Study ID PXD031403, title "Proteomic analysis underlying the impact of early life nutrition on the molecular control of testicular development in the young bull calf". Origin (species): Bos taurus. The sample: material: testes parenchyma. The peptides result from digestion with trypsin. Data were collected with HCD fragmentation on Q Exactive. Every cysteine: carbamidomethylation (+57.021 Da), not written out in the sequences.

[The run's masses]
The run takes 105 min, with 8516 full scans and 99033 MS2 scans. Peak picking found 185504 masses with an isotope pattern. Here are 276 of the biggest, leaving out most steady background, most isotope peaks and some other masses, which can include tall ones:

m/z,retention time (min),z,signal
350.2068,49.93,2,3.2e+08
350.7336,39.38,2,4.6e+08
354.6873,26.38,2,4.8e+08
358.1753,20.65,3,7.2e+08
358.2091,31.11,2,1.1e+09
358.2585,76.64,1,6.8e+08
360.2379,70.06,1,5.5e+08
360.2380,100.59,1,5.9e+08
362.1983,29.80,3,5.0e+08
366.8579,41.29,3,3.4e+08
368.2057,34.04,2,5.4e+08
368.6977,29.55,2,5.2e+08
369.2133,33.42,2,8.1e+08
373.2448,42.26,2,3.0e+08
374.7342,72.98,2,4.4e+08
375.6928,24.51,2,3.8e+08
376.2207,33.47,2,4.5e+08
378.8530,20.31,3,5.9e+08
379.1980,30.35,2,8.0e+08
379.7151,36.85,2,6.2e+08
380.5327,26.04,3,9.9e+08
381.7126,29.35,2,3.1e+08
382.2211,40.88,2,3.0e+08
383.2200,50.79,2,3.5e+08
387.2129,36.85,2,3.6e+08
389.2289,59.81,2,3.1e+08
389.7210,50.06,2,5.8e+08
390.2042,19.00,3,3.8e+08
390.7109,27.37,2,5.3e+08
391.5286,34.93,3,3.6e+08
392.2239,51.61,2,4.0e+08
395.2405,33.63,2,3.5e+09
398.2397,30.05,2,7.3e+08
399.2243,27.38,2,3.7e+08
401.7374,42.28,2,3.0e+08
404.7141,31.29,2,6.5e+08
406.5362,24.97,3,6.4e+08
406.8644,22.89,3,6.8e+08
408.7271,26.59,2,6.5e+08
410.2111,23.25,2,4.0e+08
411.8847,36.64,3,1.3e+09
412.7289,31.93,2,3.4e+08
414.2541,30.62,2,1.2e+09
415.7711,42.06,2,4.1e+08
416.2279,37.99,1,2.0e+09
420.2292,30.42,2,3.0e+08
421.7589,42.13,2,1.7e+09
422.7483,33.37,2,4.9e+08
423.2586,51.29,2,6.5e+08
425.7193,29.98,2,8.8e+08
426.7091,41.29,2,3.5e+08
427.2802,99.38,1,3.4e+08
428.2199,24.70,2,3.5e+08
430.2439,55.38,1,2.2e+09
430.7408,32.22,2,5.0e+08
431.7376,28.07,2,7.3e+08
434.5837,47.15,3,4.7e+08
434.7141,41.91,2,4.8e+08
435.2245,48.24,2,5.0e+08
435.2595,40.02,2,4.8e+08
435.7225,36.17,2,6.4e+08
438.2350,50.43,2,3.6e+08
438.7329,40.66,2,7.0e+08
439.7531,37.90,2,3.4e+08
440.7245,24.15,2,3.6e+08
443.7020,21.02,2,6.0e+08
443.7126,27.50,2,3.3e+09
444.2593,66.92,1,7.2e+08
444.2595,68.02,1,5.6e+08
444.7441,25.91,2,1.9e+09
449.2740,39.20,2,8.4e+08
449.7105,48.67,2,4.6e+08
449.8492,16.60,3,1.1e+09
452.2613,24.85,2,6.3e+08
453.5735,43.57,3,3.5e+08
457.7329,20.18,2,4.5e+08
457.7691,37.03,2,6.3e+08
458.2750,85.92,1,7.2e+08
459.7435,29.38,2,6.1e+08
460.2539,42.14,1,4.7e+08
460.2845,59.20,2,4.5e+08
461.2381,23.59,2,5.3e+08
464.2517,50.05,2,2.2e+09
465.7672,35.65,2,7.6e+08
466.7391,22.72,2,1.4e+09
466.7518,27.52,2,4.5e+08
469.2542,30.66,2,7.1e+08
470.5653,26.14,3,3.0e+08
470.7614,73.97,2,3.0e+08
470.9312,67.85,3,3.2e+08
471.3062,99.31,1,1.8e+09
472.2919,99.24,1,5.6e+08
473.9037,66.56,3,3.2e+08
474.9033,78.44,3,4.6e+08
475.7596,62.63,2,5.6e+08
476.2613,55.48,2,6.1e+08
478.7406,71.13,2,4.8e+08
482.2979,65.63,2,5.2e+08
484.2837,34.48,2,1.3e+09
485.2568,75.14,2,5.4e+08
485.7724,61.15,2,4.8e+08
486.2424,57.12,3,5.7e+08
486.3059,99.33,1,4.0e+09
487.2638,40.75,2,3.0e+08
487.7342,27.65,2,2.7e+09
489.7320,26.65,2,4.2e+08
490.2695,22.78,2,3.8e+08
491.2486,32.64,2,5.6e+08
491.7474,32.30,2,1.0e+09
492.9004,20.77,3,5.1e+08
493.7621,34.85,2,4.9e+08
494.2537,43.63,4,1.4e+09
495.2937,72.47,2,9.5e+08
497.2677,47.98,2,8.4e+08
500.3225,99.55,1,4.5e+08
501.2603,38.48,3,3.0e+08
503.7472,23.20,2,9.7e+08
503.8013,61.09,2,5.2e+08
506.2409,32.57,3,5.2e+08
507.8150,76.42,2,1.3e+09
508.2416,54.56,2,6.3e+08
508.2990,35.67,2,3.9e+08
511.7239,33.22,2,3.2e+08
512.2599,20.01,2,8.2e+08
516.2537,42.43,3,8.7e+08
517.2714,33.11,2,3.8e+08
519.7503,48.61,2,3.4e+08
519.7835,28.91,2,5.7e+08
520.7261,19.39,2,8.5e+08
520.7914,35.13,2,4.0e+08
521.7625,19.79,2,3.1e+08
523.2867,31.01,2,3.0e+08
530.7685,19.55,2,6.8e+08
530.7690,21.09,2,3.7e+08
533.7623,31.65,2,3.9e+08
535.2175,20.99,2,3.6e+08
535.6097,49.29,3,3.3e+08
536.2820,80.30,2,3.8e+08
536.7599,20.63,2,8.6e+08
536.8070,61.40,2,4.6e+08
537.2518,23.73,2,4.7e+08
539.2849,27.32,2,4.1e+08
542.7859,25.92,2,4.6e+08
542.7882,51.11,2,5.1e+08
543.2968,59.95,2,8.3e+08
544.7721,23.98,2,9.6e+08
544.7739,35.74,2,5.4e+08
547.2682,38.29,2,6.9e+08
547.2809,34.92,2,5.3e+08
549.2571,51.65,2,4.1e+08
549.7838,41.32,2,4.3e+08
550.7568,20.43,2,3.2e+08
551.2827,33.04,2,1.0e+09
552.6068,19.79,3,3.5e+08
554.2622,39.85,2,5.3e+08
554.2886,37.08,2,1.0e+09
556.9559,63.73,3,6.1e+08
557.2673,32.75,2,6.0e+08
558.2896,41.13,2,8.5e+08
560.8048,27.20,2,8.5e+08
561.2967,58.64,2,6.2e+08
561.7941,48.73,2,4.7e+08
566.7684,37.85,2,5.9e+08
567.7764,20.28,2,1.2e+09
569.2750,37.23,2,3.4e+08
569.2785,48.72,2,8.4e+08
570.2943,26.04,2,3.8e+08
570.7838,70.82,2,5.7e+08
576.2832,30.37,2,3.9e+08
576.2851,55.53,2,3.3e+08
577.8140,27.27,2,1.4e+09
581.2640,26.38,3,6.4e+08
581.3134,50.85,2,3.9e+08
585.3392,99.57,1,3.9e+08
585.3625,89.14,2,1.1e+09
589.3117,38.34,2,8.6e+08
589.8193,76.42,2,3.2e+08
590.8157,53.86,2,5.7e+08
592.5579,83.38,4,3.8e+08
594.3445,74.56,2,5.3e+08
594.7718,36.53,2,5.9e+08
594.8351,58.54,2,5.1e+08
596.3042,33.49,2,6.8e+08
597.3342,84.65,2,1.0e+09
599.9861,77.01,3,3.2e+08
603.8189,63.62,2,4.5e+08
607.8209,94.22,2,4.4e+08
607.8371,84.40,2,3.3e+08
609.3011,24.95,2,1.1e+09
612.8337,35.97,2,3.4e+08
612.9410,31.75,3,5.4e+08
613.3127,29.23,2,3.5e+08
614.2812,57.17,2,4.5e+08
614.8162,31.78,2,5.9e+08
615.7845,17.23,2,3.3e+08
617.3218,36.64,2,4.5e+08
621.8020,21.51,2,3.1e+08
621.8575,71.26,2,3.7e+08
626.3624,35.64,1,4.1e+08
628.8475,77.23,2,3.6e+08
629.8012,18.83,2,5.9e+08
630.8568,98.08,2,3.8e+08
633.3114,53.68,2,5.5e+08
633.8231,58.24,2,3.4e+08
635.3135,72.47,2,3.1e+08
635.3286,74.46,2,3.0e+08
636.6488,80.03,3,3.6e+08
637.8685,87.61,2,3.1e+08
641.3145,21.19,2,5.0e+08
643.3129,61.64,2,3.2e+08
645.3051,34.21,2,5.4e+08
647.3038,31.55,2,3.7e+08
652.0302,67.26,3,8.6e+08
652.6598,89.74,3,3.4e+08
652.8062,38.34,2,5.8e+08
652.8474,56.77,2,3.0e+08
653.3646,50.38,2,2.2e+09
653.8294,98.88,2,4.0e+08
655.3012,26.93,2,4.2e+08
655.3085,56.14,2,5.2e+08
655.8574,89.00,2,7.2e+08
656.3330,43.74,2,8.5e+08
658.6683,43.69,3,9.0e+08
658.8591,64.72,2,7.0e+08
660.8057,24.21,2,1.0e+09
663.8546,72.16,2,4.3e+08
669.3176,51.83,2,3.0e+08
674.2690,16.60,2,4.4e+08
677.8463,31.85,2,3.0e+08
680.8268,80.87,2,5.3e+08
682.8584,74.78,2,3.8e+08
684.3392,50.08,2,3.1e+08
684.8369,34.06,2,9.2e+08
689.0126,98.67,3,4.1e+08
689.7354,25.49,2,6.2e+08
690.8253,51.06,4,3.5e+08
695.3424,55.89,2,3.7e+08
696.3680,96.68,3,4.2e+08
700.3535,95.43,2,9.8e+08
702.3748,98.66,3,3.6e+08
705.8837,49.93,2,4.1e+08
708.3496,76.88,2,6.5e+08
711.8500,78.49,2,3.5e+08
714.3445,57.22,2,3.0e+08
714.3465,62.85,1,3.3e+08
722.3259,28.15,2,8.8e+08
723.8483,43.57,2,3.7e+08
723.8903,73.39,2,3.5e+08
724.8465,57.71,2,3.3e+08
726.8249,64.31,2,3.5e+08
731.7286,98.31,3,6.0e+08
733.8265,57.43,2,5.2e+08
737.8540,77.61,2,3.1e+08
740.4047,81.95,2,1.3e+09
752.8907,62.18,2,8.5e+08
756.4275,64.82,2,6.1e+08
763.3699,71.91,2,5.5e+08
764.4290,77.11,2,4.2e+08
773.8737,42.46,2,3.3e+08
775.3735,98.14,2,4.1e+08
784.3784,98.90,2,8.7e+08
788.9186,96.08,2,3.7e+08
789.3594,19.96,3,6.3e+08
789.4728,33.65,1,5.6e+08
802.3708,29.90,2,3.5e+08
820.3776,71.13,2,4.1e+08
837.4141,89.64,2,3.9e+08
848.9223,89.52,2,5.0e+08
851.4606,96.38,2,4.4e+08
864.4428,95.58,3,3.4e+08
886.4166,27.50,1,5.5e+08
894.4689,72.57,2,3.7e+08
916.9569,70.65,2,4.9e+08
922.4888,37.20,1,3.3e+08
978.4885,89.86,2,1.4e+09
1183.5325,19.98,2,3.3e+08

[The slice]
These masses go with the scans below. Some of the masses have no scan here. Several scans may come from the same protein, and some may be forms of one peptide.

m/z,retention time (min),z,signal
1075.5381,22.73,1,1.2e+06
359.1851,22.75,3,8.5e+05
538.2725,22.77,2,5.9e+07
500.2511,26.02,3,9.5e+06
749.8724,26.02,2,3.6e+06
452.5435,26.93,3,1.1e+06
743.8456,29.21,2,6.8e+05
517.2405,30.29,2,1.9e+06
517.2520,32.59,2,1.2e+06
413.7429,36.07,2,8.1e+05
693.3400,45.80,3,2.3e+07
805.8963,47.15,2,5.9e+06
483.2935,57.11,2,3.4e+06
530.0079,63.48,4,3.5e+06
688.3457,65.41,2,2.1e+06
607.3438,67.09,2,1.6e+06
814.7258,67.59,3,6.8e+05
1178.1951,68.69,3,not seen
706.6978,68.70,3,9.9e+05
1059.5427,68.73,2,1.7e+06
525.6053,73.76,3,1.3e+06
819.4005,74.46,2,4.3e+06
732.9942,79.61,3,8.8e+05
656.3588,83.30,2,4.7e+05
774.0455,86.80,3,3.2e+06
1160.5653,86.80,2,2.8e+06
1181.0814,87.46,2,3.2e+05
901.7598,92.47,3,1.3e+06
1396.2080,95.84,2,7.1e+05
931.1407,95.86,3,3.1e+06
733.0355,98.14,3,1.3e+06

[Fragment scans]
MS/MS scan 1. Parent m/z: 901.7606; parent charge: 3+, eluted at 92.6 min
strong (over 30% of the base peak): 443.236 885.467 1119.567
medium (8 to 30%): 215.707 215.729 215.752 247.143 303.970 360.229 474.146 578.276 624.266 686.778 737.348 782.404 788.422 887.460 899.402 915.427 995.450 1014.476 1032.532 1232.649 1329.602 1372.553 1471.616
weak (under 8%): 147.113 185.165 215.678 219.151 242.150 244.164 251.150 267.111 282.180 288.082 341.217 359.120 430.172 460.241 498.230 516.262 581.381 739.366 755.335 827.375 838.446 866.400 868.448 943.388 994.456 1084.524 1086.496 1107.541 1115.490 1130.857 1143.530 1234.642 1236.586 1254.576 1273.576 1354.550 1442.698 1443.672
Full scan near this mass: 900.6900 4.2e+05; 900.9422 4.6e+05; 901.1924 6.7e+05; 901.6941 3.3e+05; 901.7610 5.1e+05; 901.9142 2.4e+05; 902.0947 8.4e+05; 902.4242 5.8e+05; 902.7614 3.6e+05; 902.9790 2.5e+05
Proposed peptide: EHYPCLVDADGDVISFPPITNSEK, 0.90
Source protein: Leucine-rich repeat-containing protein 47 (LRRC47, A6QR01)
Identified fragments: {"y1": 147.113, "b2": 267.111, "int(DGD)": 288.082, "int(DADG)": 359.120, "b3": 430.172, "y8++": 443.236, "y5": 578.276, "b12++": 686.778, "y7": 788.422, "b15-H2O++": 827.375, "y8-NH3": 868.448, "y8": 885.467, "b7": 899.402, "y9": 1032.532, "y10": 1119.567, "y11": 1232.649, "b12-H2O": 1354.550, "b12": 1372.553, "b13": 1471.616}

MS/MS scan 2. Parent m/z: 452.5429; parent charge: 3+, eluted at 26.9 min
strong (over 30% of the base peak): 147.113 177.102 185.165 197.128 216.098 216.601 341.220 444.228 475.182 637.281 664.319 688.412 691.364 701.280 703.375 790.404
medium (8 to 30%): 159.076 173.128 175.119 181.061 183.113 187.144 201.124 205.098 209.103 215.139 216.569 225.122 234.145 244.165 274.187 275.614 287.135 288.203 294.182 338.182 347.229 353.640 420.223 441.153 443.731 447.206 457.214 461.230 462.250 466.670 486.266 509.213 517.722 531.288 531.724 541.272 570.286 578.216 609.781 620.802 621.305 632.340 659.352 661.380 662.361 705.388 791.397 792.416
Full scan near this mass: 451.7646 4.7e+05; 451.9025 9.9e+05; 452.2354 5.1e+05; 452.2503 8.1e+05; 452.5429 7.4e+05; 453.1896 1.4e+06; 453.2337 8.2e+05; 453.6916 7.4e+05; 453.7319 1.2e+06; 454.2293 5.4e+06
Proposed peptide: HACAHQ[Deamidated]ENIFK, 0.30
Source protein: Agrin (AGRN, A0A3Q1LTY7), if the peptide is right
Identified fragments: {"y1": 147.113, "b2": 209.103, "y2": 294.182, "b6++": 353.640, "b8-NH3++": 466.670, "b8++": 475.182, "b9++": 531.724, "y10++": 609.781, "y5-H2O": 632.340}

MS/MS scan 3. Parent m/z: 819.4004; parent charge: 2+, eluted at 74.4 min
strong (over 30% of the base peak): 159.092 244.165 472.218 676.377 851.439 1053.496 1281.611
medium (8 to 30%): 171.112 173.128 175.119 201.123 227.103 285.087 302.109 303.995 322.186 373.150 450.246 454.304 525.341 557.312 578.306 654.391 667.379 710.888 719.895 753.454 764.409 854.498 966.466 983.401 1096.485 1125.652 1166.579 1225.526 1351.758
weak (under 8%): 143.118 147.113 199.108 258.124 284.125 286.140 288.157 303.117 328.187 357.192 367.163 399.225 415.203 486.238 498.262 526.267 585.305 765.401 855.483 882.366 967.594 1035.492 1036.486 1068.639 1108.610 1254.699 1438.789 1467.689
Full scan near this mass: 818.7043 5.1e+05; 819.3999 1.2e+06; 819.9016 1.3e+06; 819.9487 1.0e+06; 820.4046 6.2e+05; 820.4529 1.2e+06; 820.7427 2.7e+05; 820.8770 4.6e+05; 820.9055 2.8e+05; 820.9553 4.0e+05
Proposed peptide: VAWDISDSSVQQFR, 0.99
Source protein: Collagen alpha-1(XIV) chain (COL14A1, E1BA17)
Identified fragments: {"a2": 143.118, "imm W": 159.092, "b2": 171.112, "int(IS-CO)": 173.128, "y1": 175.119, "int(IS)": 201.123, "int(AW)": 258.124, "y2": 322.186, "b3": 357.192, "int(AWD)": 373.150, "y3": 450.246, "b4": 472.218, "int(AWDI)": 486.238, "a5": 557.312, "y4": 578.306, "b5": 585.305, "y6": 764.409, "y7": 851.439, "y8": 966.466, "y9-H2O": 1035.492, "y9": 1053.496, "y10": 1166.579, "y11": 1281.611, "y12": 1467.689}

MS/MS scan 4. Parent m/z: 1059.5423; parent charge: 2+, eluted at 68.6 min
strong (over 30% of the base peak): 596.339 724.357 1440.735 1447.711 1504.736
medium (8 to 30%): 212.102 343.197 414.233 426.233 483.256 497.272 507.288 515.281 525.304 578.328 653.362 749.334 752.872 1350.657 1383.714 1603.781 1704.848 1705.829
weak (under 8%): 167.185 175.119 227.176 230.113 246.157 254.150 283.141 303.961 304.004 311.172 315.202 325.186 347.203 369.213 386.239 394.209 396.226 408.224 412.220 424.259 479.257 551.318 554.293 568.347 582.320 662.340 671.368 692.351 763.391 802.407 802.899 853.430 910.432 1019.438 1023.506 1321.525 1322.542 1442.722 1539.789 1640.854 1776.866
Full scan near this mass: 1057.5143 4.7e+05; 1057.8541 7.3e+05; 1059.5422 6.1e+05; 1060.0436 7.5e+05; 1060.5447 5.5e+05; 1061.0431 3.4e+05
Proposed peptide: ASALATVGPPTELM[Oxidation]TSEVTAR, 0.99
Source protein: Collagen alpha-1(XIV) chain (COL14A1, E1BA17)
Identified fragments: {"y1": 175.119, "b3-H2O": 212.102, "b3": 230.113, "y2": 246.157, "int(VGP)": 254.150, "a4": 315.202, "b4-H2O": 325.186, "b4": 343.197, "y3": 347.203, "a5": 386.239, "b5-H2O": 396.226, "b5": 414.233, "b6-H2O": 497.272, "b6": 515.281, "b7-H2O": 596.339, "b8-H2O": 653.362, "y6": 662.340, "b8": 671.368, "y13++": 724.357, "y14++": 752.872, "y7": 763.391, "y15++": 802.407, "y8": 910.432, "y9": 1023.506, "y12": 1350.657, "y13-CH4SO": 1383.714, "y14-CH4SO": 1440.735, "y13": 1447.711, "y14": 1504.736, "y15-CH4SO": 1539.789, "y15": 1603.781, "y16-CH4SO": 1640.854, "y16": 1704.848}

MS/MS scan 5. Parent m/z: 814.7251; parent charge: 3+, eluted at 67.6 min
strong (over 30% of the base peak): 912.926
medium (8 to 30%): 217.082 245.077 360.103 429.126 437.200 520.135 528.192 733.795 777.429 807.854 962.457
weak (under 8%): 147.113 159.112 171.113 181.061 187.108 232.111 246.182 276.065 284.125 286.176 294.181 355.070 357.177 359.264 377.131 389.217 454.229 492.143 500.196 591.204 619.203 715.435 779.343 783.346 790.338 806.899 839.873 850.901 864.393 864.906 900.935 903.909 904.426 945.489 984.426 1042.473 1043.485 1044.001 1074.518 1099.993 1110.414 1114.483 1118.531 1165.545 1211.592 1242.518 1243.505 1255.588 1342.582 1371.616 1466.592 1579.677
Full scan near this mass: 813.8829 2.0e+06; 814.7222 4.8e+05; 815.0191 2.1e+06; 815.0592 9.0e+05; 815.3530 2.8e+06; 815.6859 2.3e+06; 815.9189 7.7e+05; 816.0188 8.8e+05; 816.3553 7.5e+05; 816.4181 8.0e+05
Proposed peptide: IGADGTQVAM[Oxidation]VQFTDDPRTEFK, 0.90
Source protein: Collagen alpha-1(XIV) chain (COL14A1, E1BA17)
Identified fragments: {"y1": 147.113, "b2": 171.113, "y2": 294.181, "b4": 357.177, "y6++": 389.217, "y6": 777.429, "y14++": 850.901, "y10": 1255.588}
Apparently also in the isolation window: DEDCVPLGGECHEDDINELVK, 3+, precursor 815.02. Ions: b2 245.077, y2 246.182, y3 359.264, b3 360.103, b4 520.135, b5 619.203, y6 715.435, y8 945.489, y10 1211.592, y11 1371.616

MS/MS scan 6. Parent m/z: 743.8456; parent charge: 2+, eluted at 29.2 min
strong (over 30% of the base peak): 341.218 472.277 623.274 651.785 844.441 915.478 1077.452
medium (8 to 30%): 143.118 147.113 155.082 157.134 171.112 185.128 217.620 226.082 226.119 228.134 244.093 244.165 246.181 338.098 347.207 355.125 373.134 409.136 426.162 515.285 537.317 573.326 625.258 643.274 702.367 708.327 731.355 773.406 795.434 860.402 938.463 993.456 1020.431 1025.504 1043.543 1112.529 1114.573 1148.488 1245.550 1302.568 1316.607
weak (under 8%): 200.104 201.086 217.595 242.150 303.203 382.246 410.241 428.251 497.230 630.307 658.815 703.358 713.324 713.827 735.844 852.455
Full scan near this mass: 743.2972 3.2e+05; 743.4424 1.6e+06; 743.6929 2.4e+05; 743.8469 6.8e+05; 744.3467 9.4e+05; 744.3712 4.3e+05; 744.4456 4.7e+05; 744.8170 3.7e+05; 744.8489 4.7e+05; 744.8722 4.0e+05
Proposed peptide: ALGPAGCETDSSPPK, 0.99
Source protein: Agrin (AGRN, A0A3Q1LTY7)
Identified fragments: {"int(LG-CO)": 143.118, "y1": 147.113, "int(GP)": 155.082, "a2": 157.134, "int(LG)": 171.112, "b2": 185.128, "int(GPA)": 226.119, "b3": 242.150, "y2": 244.165, "y3": 341.218, "a5": 382.246, "b5": 410.241, "y4": 428.251, "y5": 515.285, "y12++": 623.274, "y6": 630.307, "y13-NH3++": 643.274, "y13++": 651.785, "y14++": 708.327, "y7": 731.355, "y8": 860.402, "y9": 1020.431, "y10": 1077.452, "y11": 1148.488, "y12": 1245.550, "y13": 1302.568}

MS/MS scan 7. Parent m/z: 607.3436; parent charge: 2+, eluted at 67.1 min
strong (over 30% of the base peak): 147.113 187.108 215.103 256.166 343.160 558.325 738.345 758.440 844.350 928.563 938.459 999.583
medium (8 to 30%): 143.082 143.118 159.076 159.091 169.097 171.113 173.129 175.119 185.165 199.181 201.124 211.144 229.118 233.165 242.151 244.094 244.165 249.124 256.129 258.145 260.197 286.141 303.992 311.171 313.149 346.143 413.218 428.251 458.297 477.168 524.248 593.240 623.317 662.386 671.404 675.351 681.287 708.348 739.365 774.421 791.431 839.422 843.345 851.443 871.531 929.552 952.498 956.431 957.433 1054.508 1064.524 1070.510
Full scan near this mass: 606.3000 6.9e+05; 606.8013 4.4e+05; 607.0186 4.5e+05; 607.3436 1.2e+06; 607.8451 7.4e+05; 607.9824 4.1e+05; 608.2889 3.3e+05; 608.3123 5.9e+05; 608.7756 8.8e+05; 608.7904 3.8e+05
Proposed peptide: DVAGISLPTNVK, 0.99
Source protein: Protein arginine N-methyltransferase 9 (PRMT9, A5PJT3)
Identified fragments: {"y1": 147.113, "a2": 187.108, "b2": 215.103, "int(AGI)": 242.151, "a3": 258.145, "b3": 286.141, "int(PTN)": 313.149, "b4": 343.160, "y5": 558.325, "y6": 671.404, "y7": 758.440, "y8": 871.531, "y10": 999.583}

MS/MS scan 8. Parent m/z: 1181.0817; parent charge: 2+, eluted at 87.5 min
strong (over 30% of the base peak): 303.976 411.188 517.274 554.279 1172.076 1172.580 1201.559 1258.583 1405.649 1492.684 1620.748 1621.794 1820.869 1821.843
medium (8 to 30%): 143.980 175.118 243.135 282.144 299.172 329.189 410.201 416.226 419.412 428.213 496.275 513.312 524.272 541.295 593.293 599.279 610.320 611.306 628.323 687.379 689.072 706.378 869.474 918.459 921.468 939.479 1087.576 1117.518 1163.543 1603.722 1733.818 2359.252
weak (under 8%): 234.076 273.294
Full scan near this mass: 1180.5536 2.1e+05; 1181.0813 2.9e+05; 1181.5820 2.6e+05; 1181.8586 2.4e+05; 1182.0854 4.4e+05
Proposed peptide: QGLEISIQSFGPCQEGITSGPR, 0.99
Source protein: Agrin (AGRN, A0A3Q1LTY7)
Identified fragments: {"y1": 175.118, "int(LE)": 243.135, "b3-NH3": 282.144, "b3": 299.172, "y3": 329.189, "b4-H2O": 410.201, "b4-NH3": 411.188, "y4": 416.226, "b4": 428.213, "y5": 517.274, "b5-NH3": 524.272, "b5": 541.295, "b6-H2O": 610.320, "b6-NH3": 611.306, "b6": 628.323, "y7": 687.379, "b8": 869.474, "b9-NH3": 939.479, "precursor-H2O++": 1172.076, "precursor-NH3++": 1172.580, "y11": 1201.559, "y12": 1258.583, "y13": 1405.649, "y14": 1492.684, "y15-NH3": 1603.722, "y15": 1620.748, "y16": 1733.818, "y17": 1820.869}

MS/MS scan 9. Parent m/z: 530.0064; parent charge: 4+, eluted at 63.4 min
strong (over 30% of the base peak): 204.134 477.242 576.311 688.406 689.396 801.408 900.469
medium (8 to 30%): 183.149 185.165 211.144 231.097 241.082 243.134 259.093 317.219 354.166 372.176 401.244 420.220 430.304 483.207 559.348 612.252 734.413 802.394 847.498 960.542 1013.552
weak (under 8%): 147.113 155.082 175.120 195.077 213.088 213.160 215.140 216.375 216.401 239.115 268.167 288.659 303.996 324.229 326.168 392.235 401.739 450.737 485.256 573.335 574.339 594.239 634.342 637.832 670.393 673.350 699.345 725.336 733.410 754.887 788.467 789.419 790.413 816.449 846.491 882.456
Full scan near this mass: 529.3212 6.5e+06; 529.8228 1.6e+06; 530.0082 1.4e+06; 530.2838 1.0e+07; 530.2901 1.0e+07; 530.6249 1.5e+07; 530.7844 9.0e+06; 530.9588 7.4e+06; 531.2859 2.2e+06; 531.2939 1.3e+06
Proposed peptide: SGVSDYYALDDNHALHLAR, 0.60
Source protein: Methylcrotonoyl-CoA carboxylase beta chain, mitochondrial (MCCC2, E1BPP6), if the peptide is right
Identified fragments: {"y1": 175.120, "y11++": 637.832, "y12++": 673.350, "y13++": 754.887}
Apparently also in the isolation window: EELEELIGK, 2+, precursor 530.28. Ions: y1 147.113, y2 204.134, b2 259.093, y3 317.219, b3 372.176, y4 430.304, y5 559.348

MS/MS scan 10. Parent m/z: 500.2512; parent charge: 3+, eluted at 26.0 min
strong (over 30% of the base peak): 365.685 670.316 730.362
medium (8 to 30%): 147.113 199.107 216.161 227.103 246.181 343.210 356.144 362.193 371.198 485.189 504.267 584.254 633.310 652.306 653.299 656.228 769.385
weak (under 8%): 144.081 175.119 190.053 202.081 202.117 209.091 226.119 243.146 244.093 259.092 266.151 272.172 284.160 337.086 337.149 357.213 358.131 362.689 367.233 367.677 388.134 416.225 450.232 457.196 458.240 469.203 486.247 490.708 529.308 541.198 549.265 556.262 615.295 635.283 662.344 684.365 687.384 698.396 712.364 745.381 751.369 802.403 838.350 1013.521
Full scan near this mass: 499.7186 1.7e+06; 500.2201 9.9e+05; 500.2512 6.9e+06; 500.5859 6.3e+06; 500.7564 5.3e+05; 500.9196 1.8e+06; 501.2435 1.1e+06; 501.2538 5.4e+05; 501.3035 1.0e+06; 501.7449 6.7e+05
Proposed peptide: GGENKPSVPEEEVK, 0.99
Source protein: Collagen alpha-1(XIV) chain (COL14A1, E1BA17)
Identified fragments: {"y1": 147.113, "int(PE-H2O)": 209.091, "int(PE)": 227.103, "int(NK)": 243.146, "b3": 244.093, "y2": 246.181, "int(EE)": 259.092, "int(PSV-H2O)": 266.151, "int(PSV)": 284.160, "int(PEE)": 356.144, "y3-H2O": 357.213, "y6++": 365.685, "int(EEE)": 388.134, "b5-NH3": 469.203, "int(PEEE)": 485.189, "y4": 504.267, "int(PEEEV)": 584.254, "y5-H2O": 615.295, "y5": 633.310, "b7-H2O": 652.306, "b7": 670.316, "y6": 730.362, "b8-H2O": 751.369, "b8": 769.385, "y9": 1013.521}
Apparently also in the isolation window: TPDSALPGSR, 2+, precursor 500.76. Ions: y1 175.119, b2 199.107, y4 416.225, y5 529.308, y7 687.384, y8 802.403

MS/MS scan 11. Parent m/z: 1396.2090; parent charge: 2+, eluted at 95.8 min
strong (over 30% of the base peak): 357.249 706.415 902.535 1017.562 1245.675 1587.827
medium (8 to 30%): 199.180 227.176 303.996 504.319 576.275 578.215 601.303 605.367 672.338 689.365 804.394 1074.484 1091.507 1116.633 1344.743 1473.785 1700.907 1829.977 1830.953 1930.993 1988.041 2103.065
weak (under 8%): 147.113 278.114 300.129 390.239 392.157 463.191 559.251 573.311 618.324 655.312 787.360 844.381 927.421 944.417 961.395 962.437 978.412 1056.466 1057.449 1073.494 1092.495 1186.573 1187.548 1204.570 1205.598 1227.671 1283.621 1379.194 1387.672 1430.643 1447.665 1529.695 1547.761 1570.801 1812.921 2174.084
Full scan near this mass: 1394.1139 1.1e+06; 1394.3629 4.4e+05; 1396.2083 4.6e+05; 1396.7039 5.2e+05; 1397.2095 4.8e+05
Proposed peptide: IIYNNADGTEINEVEVDPVTTFPLK, 0.99
Source protein: Collagen alpha-1(XIV) chain (COL14A1, E1BA17)
Identified fragments: {"y1": 147.113, "a2": 199.180, "b2": 227.176, "int(YN)": 278.114, "int(NNA)": 300.129, "y3": 357.249, "b3": 390.239, "int(YNN)": 392.157, "int(YNNA)": 463.191, "y4": 504.319, "b5-NH3": 601.303, "y5": 605.367, "b5": 618.324, "b6-NH3": 672.338, "b6": 689.365, "y6": 706.415, "b7-NH3": 787.360, "b7": 804.394, "b8-NH3": 844.381, "y8": 902.535, "y9": 1017.562, "b10-H2O": 1073.494, "b10-NH3": 1074.484, "b10": 1091.507, "y10": 1116.633, "b11-H2O": 1186.573, "b11-NH3": 1187.548, "b11": 1204.570, "y11-H2O": 1227.671, "y11": 1245.675, "y12": 1344.743, "b13-NH3": 1430.643, "b13": 1447.665, "y13": 1473.785, "b14-NH3": 1529.695, "y14-NH3": 1570.801, "y14": 1587.827, "y15": 1700.907, "y16-NH3": 1812.921, "y16": 1829.977, "y17": 1930.993, "y18": 1988.041, "y19": 2103.065, "y20": 2174.084}

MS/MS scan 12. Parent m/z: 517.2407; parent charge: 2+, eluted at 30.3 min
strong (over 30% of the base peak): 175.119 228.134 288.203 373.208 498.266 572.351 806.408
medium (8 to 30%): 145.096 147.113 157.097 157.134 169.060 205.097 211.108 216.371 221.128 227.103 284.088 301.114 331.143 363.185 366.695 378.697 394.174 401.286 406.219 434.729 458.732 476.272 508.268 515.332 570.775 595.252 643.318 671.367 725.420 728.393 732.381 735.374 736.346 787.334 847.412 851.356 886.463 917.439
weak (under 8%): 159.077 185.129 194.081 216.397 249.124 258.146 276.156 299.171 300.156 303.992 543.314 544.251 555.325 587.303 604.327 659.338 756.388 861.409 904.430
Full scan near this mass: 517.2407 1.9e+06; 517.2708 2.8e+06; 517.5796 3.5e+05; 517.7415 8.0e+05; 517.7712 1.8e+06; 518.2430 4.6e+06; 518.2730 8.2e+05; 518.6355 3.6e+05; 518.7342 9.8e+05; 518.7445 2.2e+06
Proposed peptide: EGDCGNILR, 0.99
Source protein: Thialysine N-epsilon-acetyltransferase (SAT2, Q7PCJ8)
Identified fragments: {"a2": 159.077, "b2-H2O": 169.060, "y1": 175.119, "b3-H2O": 284.088, "y2": 288.203, "y6++": 366.695, "y3": 401.286, "y4": 515.332, "y5-NH3": 555.325, "y5": 572.351, "y6": 732.381, "y7": 847.412, "y8": 904.430}
Apparently also in the isolation window: FGTGGAAVPEK, 2+, precursor 517.27. Ions: y1 147.113, b2 205.097, y2 276.156, y3 373.208, y5 543.314, y7 671.367, y8 728.393, y10 886.463

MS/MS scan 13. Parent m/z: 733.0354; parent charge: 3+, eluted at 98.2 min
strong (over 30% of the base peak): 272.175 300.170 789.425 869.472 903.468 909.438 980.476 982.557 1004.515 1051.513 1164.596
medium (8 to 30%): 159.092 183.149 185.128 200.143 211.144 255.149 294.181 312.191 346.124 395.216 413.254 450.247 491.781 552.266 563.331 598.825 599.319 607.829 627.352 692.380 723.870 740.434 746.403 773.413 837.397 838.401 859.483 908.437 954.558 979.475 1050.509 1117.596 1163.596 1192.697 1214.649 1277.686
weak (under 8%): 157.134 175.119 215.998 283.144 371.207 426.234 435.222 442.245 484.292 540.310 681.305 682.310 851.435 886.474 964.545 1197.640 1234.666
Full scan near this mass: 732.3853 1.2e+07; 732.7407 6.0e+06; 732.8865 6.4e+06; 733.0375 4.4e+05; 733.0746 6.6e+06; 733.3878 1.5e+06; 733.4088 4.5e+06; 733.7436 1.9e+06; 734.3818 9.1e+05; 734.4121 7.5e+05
Proposed peptide: [Acetyl]-AAAAAVSEAWPELDLAERER, 0.55
Source protein: Leucine-rich repeat-containing protein 47 (LRRC47, A6QR01), if the peptide is right
Identified fragments: {"imm W": 159.092, "y1": 175.119, "y3-H2O": 442.245, "y6": 773.413}
Apparently also in the isolation window: WLLAAAGVEFEEK, 2+, precursor 731.88. Ions: b2 300.170, b3 413.254, b4 484.292, y4 552.266, y5 681.305, y7 837.397, y8 908.437, y9 979.475, y10 1050.509, y11 1163.596

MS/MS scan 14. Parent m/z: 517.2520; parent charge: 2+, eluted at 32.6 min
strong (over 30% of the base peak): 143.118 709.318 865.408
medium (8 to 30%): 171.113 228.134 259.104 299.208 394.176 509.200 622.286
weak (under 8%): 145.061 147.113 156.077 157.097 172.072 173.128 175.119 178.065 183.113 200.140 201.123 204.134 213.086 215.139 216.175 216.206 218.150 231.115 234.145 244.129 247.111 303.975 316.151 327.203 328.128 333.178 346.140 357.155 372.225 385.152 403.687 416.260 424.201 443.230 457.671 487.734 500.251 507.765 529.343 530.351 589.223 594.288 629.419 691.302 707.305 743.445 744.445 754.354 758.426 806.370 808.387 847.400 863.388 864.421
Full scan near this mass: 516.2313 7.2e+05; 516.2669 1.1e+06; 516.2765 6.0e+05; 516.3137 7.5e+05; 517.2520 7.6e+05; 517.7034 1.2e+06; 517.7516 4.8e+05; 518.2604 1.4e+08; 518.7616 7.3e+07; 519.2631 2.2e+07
Proposed peptide: LNPDFNDAK, 0.99
Source protein: Protein arginine N-methyltransferase 9 (PRMT9, A5PJT3)
Identified fragments: {"y1": 147.113, "a2": 200.140, "y2-NH3": 201.123, "y2": 218.150, "b2": 228.134, "y3-NH3": 316.151, "y3": 333.178, "y7++": 403.687, "int(PDFND)": 589.223, "y5": 594.288, "y6-H2O": 691.302, "y6": 709.318, "y7": 806.370}

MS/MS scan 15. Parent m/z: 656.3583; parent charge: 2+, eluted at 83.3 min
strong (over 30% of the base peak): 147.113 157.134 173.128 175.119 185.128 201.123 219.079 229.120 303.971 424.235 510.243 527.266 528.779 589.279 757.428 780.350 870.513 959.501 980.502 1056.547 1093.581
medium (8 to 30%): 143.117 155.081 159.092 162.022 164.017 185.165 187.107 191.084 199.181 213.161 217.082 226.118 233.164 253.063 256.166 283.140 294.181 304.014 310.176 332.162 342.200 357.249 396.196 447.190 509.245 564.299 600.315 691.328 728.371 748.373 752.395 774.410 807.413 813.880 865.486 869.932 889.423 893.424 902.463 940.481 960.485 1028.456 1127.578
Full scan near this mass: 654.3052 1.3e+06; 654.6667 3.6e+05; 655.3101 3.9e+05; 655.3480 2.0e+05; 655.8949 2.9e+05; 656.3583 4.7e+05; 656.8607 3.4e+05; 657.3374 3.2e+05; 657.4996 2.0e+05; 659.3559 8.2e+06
Proposed peptide: ALAPGQFAVFYK, 0.99
Source protein: Pogo transposable element with ZNF domain (TRMU, A3KN16)
Identified fragments: {"y1": 147.113, "a2": 157.134, "b2": 185.128, "int(APG)": 226.118, "b3": 256.166, "int(PGQ)": 283.140, "y2": 310.176, "y9++": 528.779, "y10++": 564.299, "int(PGQFAV)": 600.315, "y6": 774.410, "y7": 902.463, "y8": 959.501, "y9": 1056.547, "y10": 1127.578}

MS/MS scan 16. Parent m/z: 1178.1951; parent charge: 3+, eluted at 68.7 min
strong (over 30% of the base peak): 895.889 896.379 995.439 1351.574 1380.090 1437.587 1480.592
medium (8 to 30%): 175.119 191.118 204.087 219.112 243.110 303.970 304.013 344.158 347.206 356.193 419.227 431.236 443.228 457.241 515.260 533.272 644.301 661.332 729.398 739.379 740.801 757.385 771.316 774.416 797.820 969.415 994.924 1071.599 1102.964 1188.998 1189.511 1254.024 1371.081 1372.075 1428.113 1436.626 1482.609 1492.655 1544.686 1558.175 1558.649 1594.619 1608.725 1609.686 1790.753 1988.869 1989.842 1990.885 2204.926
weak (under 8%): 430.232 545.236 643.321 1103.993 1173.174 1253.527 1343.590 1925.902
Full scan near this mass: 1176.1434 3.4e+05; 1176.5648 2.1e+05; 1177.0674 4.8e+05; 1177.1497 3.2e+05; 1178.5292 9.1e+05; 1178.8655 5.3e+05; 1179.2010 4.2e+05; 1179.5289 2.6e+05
Proposed peptide: unidentified

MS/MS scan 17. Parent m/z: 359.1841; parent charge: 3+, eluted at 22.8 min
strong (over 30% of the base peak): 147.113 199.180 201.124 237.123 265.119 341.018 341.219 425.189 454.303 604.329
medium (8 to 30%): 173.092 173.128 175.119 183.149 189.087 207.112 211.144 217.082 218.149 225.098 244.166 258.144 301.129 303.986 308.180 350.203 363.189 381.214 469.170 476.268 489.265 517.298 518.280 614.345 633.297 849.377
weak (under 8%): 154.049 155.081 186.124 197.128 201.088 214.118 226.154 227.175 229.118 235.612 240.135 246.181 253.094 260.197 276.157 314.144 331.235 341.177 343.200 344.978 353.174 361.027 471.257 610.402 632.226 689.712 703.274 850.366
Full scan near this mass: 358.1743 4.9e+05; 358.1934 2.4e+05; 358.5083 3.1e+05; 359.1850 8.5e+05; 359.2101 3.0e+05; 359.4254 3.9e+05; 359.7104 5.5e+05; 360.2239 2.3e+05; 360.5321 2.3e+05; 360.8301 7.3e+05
Proposed peptide: LISEDHYAK, 0.98
Source protein: Spectrin alpha chain, erythrocytic 1 (SPTA1, F1MMQ8)
Identified fragments: {"y1": 147.113, "a2": 199.180, "y2-NH3": 201.124, "y2": 218.149, "b2": 227.175, "y3": 381.214, "y7++": 425.189, "int(SEDH)": 469.170, "y4": 518.280, "y5": 633.297, "y7": 849.377}

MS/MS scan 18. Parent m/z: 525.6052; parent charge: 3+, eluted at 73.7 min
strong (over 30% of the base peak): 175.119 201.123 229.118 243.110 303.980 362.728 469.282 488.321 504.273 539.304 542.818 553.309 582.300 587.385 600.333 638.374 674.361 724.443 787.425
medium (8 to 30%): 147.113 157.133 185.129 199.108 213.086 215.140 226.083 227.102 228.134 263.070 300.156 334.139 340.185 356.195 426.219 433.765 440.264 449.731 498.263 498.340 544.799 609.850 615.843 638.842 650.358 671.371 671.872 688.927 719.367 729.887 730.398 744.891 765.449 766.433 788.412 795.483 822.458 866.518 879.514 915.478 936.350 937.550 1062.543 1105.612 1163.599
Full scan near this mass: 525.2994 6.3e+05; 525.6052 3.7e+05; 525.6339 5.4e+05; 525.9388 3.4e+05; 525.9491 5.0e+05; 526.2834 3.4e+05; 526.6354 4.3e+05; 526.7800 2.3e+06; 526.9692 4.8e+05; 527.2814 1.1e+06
Proposed peptide: M[Oxidation]DLDFAAAHVTVLR, 0.99
Source protein: Leucine-rich repeat-containing protein 47 (LRRC47, A6QR01)
Identified fragments: {"y1": 175.119, "b2": 263.070, "int(DFA)": 334.139, "y6++": 362.728, "y8++": 433.765, "y9++": 469.282, "y4": 488.321, "precursor-CH4SO+++": 504.273, "y10++": 542.818, "y5": 587.385, "y11++": 600.333, "y6": 724.443, "y7": 795.483, "y8": 866.518, "y9": 937.550}

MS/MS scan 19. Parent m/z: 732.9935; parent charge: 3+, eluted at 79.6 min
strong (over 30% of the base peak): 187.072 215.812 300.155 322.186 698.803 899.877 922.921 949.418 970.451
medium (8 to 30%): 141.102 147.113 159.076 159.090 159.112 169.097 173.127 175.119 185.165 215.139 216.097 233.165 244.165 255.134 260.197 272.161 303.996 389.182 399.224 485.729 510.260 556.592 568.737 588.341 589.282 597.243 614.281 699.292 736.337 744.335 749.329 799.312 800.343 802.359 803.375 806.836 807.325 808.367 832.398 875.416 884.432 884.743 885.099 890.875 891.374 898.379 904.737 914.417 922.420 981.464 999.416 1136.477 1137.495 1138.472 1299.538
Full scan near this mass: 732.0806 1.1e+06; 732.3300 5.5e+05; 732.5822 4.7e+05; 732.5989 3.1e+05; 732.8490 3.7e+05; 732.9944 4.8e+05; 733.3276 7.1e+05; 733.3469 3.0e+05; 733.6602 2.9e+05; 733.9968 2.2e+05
Proposed peptide: DALVWDTPYHTVSDCDFR, 0.99
Source protein: Acetyl-coenzyme A synthetase (ACSS1, A4FUC5)
Identified fragments: {"a2": 159.076, "imm W": 159.090, "y1": 175.119, "b2": 187.072, "a3": 272.161, "b3": 300.155, "y2": 322.186, "b4": 399.224, "y9++": 568.737, "y4": 597.243, "y11++": 698.803, "y12++": 749.329, "y6": 799.312, "y13++": 806.836, "y14-H2O++": 890.875, "y14-NH3++": 891.374, "y7": 898.379, "y14++": 899.877, "y15++": 949.418, "y8": 999.416, "y9": 1136.477, "y10": 1299.538}

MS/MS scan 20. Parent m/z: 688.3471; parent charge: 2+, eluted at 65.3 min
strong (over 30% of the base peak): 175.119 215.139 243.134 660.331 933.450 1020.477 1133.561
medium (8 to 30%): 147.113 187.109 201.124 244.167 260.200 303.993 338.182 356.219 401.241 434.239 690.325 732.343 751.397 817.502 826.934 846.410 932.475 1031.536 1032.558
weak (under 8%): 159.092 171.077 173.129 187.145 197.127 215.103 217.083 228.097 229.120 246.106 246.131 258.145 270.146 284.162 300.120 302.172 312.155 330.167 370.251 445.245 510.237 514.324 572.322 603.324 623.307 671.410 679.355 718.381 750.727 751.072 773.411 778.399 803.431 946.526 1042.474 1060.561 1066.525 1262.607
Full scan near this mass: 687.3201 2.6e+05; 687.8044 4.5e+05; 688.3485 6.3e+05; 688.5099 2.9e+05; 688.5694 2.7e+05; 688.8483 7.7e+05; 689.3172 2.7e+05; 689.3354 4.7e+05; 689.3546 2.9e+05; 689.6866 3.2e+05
Proposed peptide: LELSSWPESATR, 0.99
Source protein: Agrin (AGRN, A0A3Q1LTY7)
Identified fragments: {"imm W": 159.092, "int(LS-CO)": 173.129, "y1": 175.119, "int(LS)": 201.124, "a2": 215.139, "int(ES)": 217.083, "b2": 243.134, "int(ELS-H2O)": 312.155, "int(ELS)": 330.167, "b3": 356.219, "y4": 434.239, "y6": 660.331, "y7": 846.410, "y8": 933.450, "y9": 1020.477, "y10": 1133.561, "y11": 1262.607}

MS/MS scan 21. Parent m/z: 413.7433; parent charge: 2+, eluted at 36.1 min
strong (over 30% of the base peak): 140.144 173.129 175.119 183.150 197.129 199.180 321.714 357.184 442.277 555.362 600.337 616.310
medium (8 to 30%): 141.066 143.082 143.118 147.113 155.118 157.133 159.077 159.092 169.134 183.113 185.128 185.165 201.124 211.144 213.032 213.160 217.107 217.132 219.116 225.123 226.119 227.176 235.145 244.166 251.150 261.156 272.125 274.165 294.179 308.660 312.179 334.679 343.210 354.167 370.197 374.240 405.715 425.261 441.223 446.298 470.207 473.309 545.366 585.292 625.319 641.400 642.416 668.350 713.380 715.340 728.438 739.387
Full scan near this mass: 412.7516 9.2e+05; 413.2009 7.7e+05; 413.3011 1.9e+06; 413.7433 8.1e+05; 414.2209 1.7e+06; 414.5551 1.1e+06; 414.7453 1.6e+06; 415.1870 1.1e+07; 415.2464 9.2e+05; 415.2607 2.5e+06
Proposed peptide: GDVLVAPR, 0.90
Source protein: Pogo transposable element with ZNF domain (TRMU, A3KN16)
Identified fragments: {"y1": 175.119, "b3": 272.125, "y3": 343.210, "y4": 442.277, "y5": 555.362}

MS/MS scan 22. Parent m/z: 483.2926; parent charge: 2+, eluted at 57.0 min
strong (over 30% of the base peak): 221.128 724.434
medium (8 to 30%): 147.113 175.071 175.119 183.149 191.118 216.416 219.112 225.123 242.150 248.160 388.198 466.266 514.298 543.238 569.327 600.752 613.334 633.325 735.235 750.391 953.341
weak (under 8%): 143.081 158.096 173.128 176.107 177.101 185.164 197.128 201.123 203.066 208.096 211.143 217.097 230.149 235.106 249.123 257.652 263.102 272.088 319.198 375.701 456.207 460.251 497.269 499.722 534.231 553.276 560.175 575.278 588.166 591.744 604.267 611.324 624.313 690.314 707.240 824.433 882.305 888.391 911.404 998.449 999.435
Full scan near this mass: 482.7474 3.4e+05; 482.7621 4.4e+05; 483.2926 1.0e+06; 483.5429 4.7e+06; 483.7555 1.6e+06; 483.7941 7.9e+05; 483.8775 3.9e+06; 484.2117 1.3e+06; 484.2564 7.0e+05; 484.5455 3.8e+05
Proposed peptide: LQPLPLER, 0.70
Source protein: UDP-N-acetylglucosamine pyrophosphorylase 1 like 1 (UAP1L1, A0AAA9SCQ9), if the peptide is right
Identified fragments: {"y1": 175.119, "b2-NH3": 225.123, "b2": 242.150, "y4++": 257.652, "y4-NH3": 497.269, "y4": 514.298, "y6": 724.434}

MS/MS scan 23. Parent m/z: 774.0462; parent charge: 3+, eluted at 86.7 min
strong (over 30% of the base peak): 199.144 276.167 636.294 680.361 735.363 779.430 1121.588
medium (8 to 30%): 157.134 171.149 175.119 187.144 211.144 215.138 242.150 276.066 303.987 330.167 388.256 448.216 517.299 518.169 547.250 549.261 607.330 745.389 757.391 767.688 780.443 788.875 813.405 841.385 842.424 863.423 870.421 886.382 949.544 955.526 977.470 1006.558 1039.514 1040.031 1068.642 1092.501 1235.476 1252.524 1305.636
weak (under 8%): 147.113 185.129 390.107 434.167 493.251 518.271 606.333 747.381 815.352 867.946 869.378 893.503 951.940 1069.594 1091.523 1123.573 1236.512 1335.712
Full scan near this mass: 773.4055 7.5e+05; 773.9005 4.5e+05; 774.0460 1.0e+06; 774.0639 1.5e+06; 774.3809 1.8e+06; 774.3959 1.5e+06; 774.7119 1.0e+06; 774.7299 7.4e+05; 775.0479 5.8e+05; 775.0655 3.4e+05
Proposed peptide: VVIGGFGDPLICDNQVSTGDTR, 0.99
Source protein: Agrin (AGRN, A0A3Q1LTY7)
Identified fragments: {"a2": 171.149, "y1": 175.119, "b2": 199.144, "int(PL)": 211.144, "int(CD)": 276.066, "y2": 276.167, "int(CDN)": 390.107, "y4": 448.216, "int(CDNQ)": 518.169, "y5": 549.261, "y6": 636.294, "y7": 735.363, "b8": 745.389, "y8": 863.423, "b10": 955.526, "y9": 977.470, "y10": 1092.501, "y11": 1252.524}

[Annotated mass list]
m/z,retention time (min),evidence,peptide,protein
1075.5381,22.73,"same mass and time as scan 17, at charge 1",LISEDHYAK,SPTA1
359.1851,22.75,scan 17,LISEDHYAK,SPTA1
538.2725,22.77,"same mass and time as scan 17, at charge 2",LISEDHYAK,SPTA1
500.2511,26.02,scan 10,GGENKPSVPEEEVK,COL14A1
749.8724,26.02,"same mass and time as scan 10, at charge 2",GGENKPSVPEEEVK,COL14A1
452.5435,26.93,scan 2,HACAHQ[Deamidated]ENIFK (only a guess),"AGRN, if the peptide is right"
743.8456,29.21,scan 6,ALGPAGCETDSSPPK,AGRN
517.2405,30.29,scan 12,EGDCGNILR,SAT2
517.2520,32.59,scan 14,LNPDFNDAK,PRMT9
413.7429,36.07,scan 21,GDVLVAPR,TRMU
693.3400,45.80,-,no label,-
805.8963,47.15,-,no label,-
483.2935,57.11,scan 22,LQPLPLER (uncertain),"UAP1L1, if the peptide is right"
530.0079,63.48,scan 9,SGVSDYYALDDNHALHLAR (uncertain),"MCCC2, if the peptide is right"
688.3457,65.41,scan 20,LELSSWPESATR,AGRN
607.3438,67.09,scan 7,DVAGISLPTNVK,PRMT9
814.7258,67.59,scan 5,IGADGTQVAM[Oxidation]VQFTDDPRTEFK,COL14A1
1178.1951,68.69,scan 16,no label,-
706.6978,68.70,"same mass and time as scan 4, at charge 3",ASALATVGPPTELM[Oxidation]TSEVTAR,COL14A1
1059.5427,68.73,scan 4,ASALATVGPPTELM[Oxidation]TSEVTAR,COL14A1
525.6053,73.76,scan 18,M[Oxidation]DLDFAAAHVTVLR,LRRC47
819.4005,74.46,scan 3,VAWDISDSSVQQFR,COL14A1
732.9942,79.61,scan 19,DALVWDTPYHTVSDCDFR,ACSS1
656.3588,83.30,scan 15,ALAPGQFAVFYK,TRMU
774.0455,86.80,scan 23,VVIGGFGDPLICDNQVSTGDTR,AGRN
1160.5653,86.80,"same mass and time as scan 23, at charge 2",VVIGGFGDPLICDNQVSTGDTR,AGRN
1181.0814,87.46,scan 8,QGLEISIQSFGPCQEGITSGPR,AGRN
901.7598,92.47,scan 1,EHYPCLVDADGDVISFPPITNSEK,LRRC47
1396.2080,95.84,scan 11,IIYNNADGTEINEVEVDPVTTFPLK,COL14A1
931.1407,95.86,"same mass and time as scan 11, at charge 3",IIYNNADGTEINEVEVDPVTTFPLK,COL14A1
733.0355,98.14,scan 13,[Acetyl]-AAAAAVSEAWPELDLAERER (uncertain),"LRRC47, if the peptide is right"

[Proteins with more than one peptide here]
- Scans 1 and 18: 2 peptides of Leucine-rich repeat-containing protein 47 (LRRC47, A6QR01). These scans cover residues 444-467 and 568-581 of its 581 residues. Scan 13 may belong here too.
- Scans 3, 4, 5, 10 and 11: 5 peptides of Collagen alpha-1(XIV) chain (COL14A1, E1BA17). These scans cover residues 143-156, 355-375, 575-599, 762-775 and 1074-1095 of its 1789 residues.
- Scans 6, 8, 20 and 23: 4 peptides of Agrin (AGRN, A0A3Q1LTY7). These scans cover residues 94-115, 887-901, 984-1005 and 1553-1564 of its 2068 residues. Scan 2 may belong here too.
- Scans 7 and 14: 2 peptides of Protein arginine N-methyltransferase 9 (PRMT9, A5PJT3). These scans cover residues 130-138 and 323-334 of its 846 residues.
- Scans 15 and 21: 2 peptides of Pogo transposable element with ZNF domain (TRMU, A3KN16). These scans cover residues 728-735 and 803-814 of its 858 residues.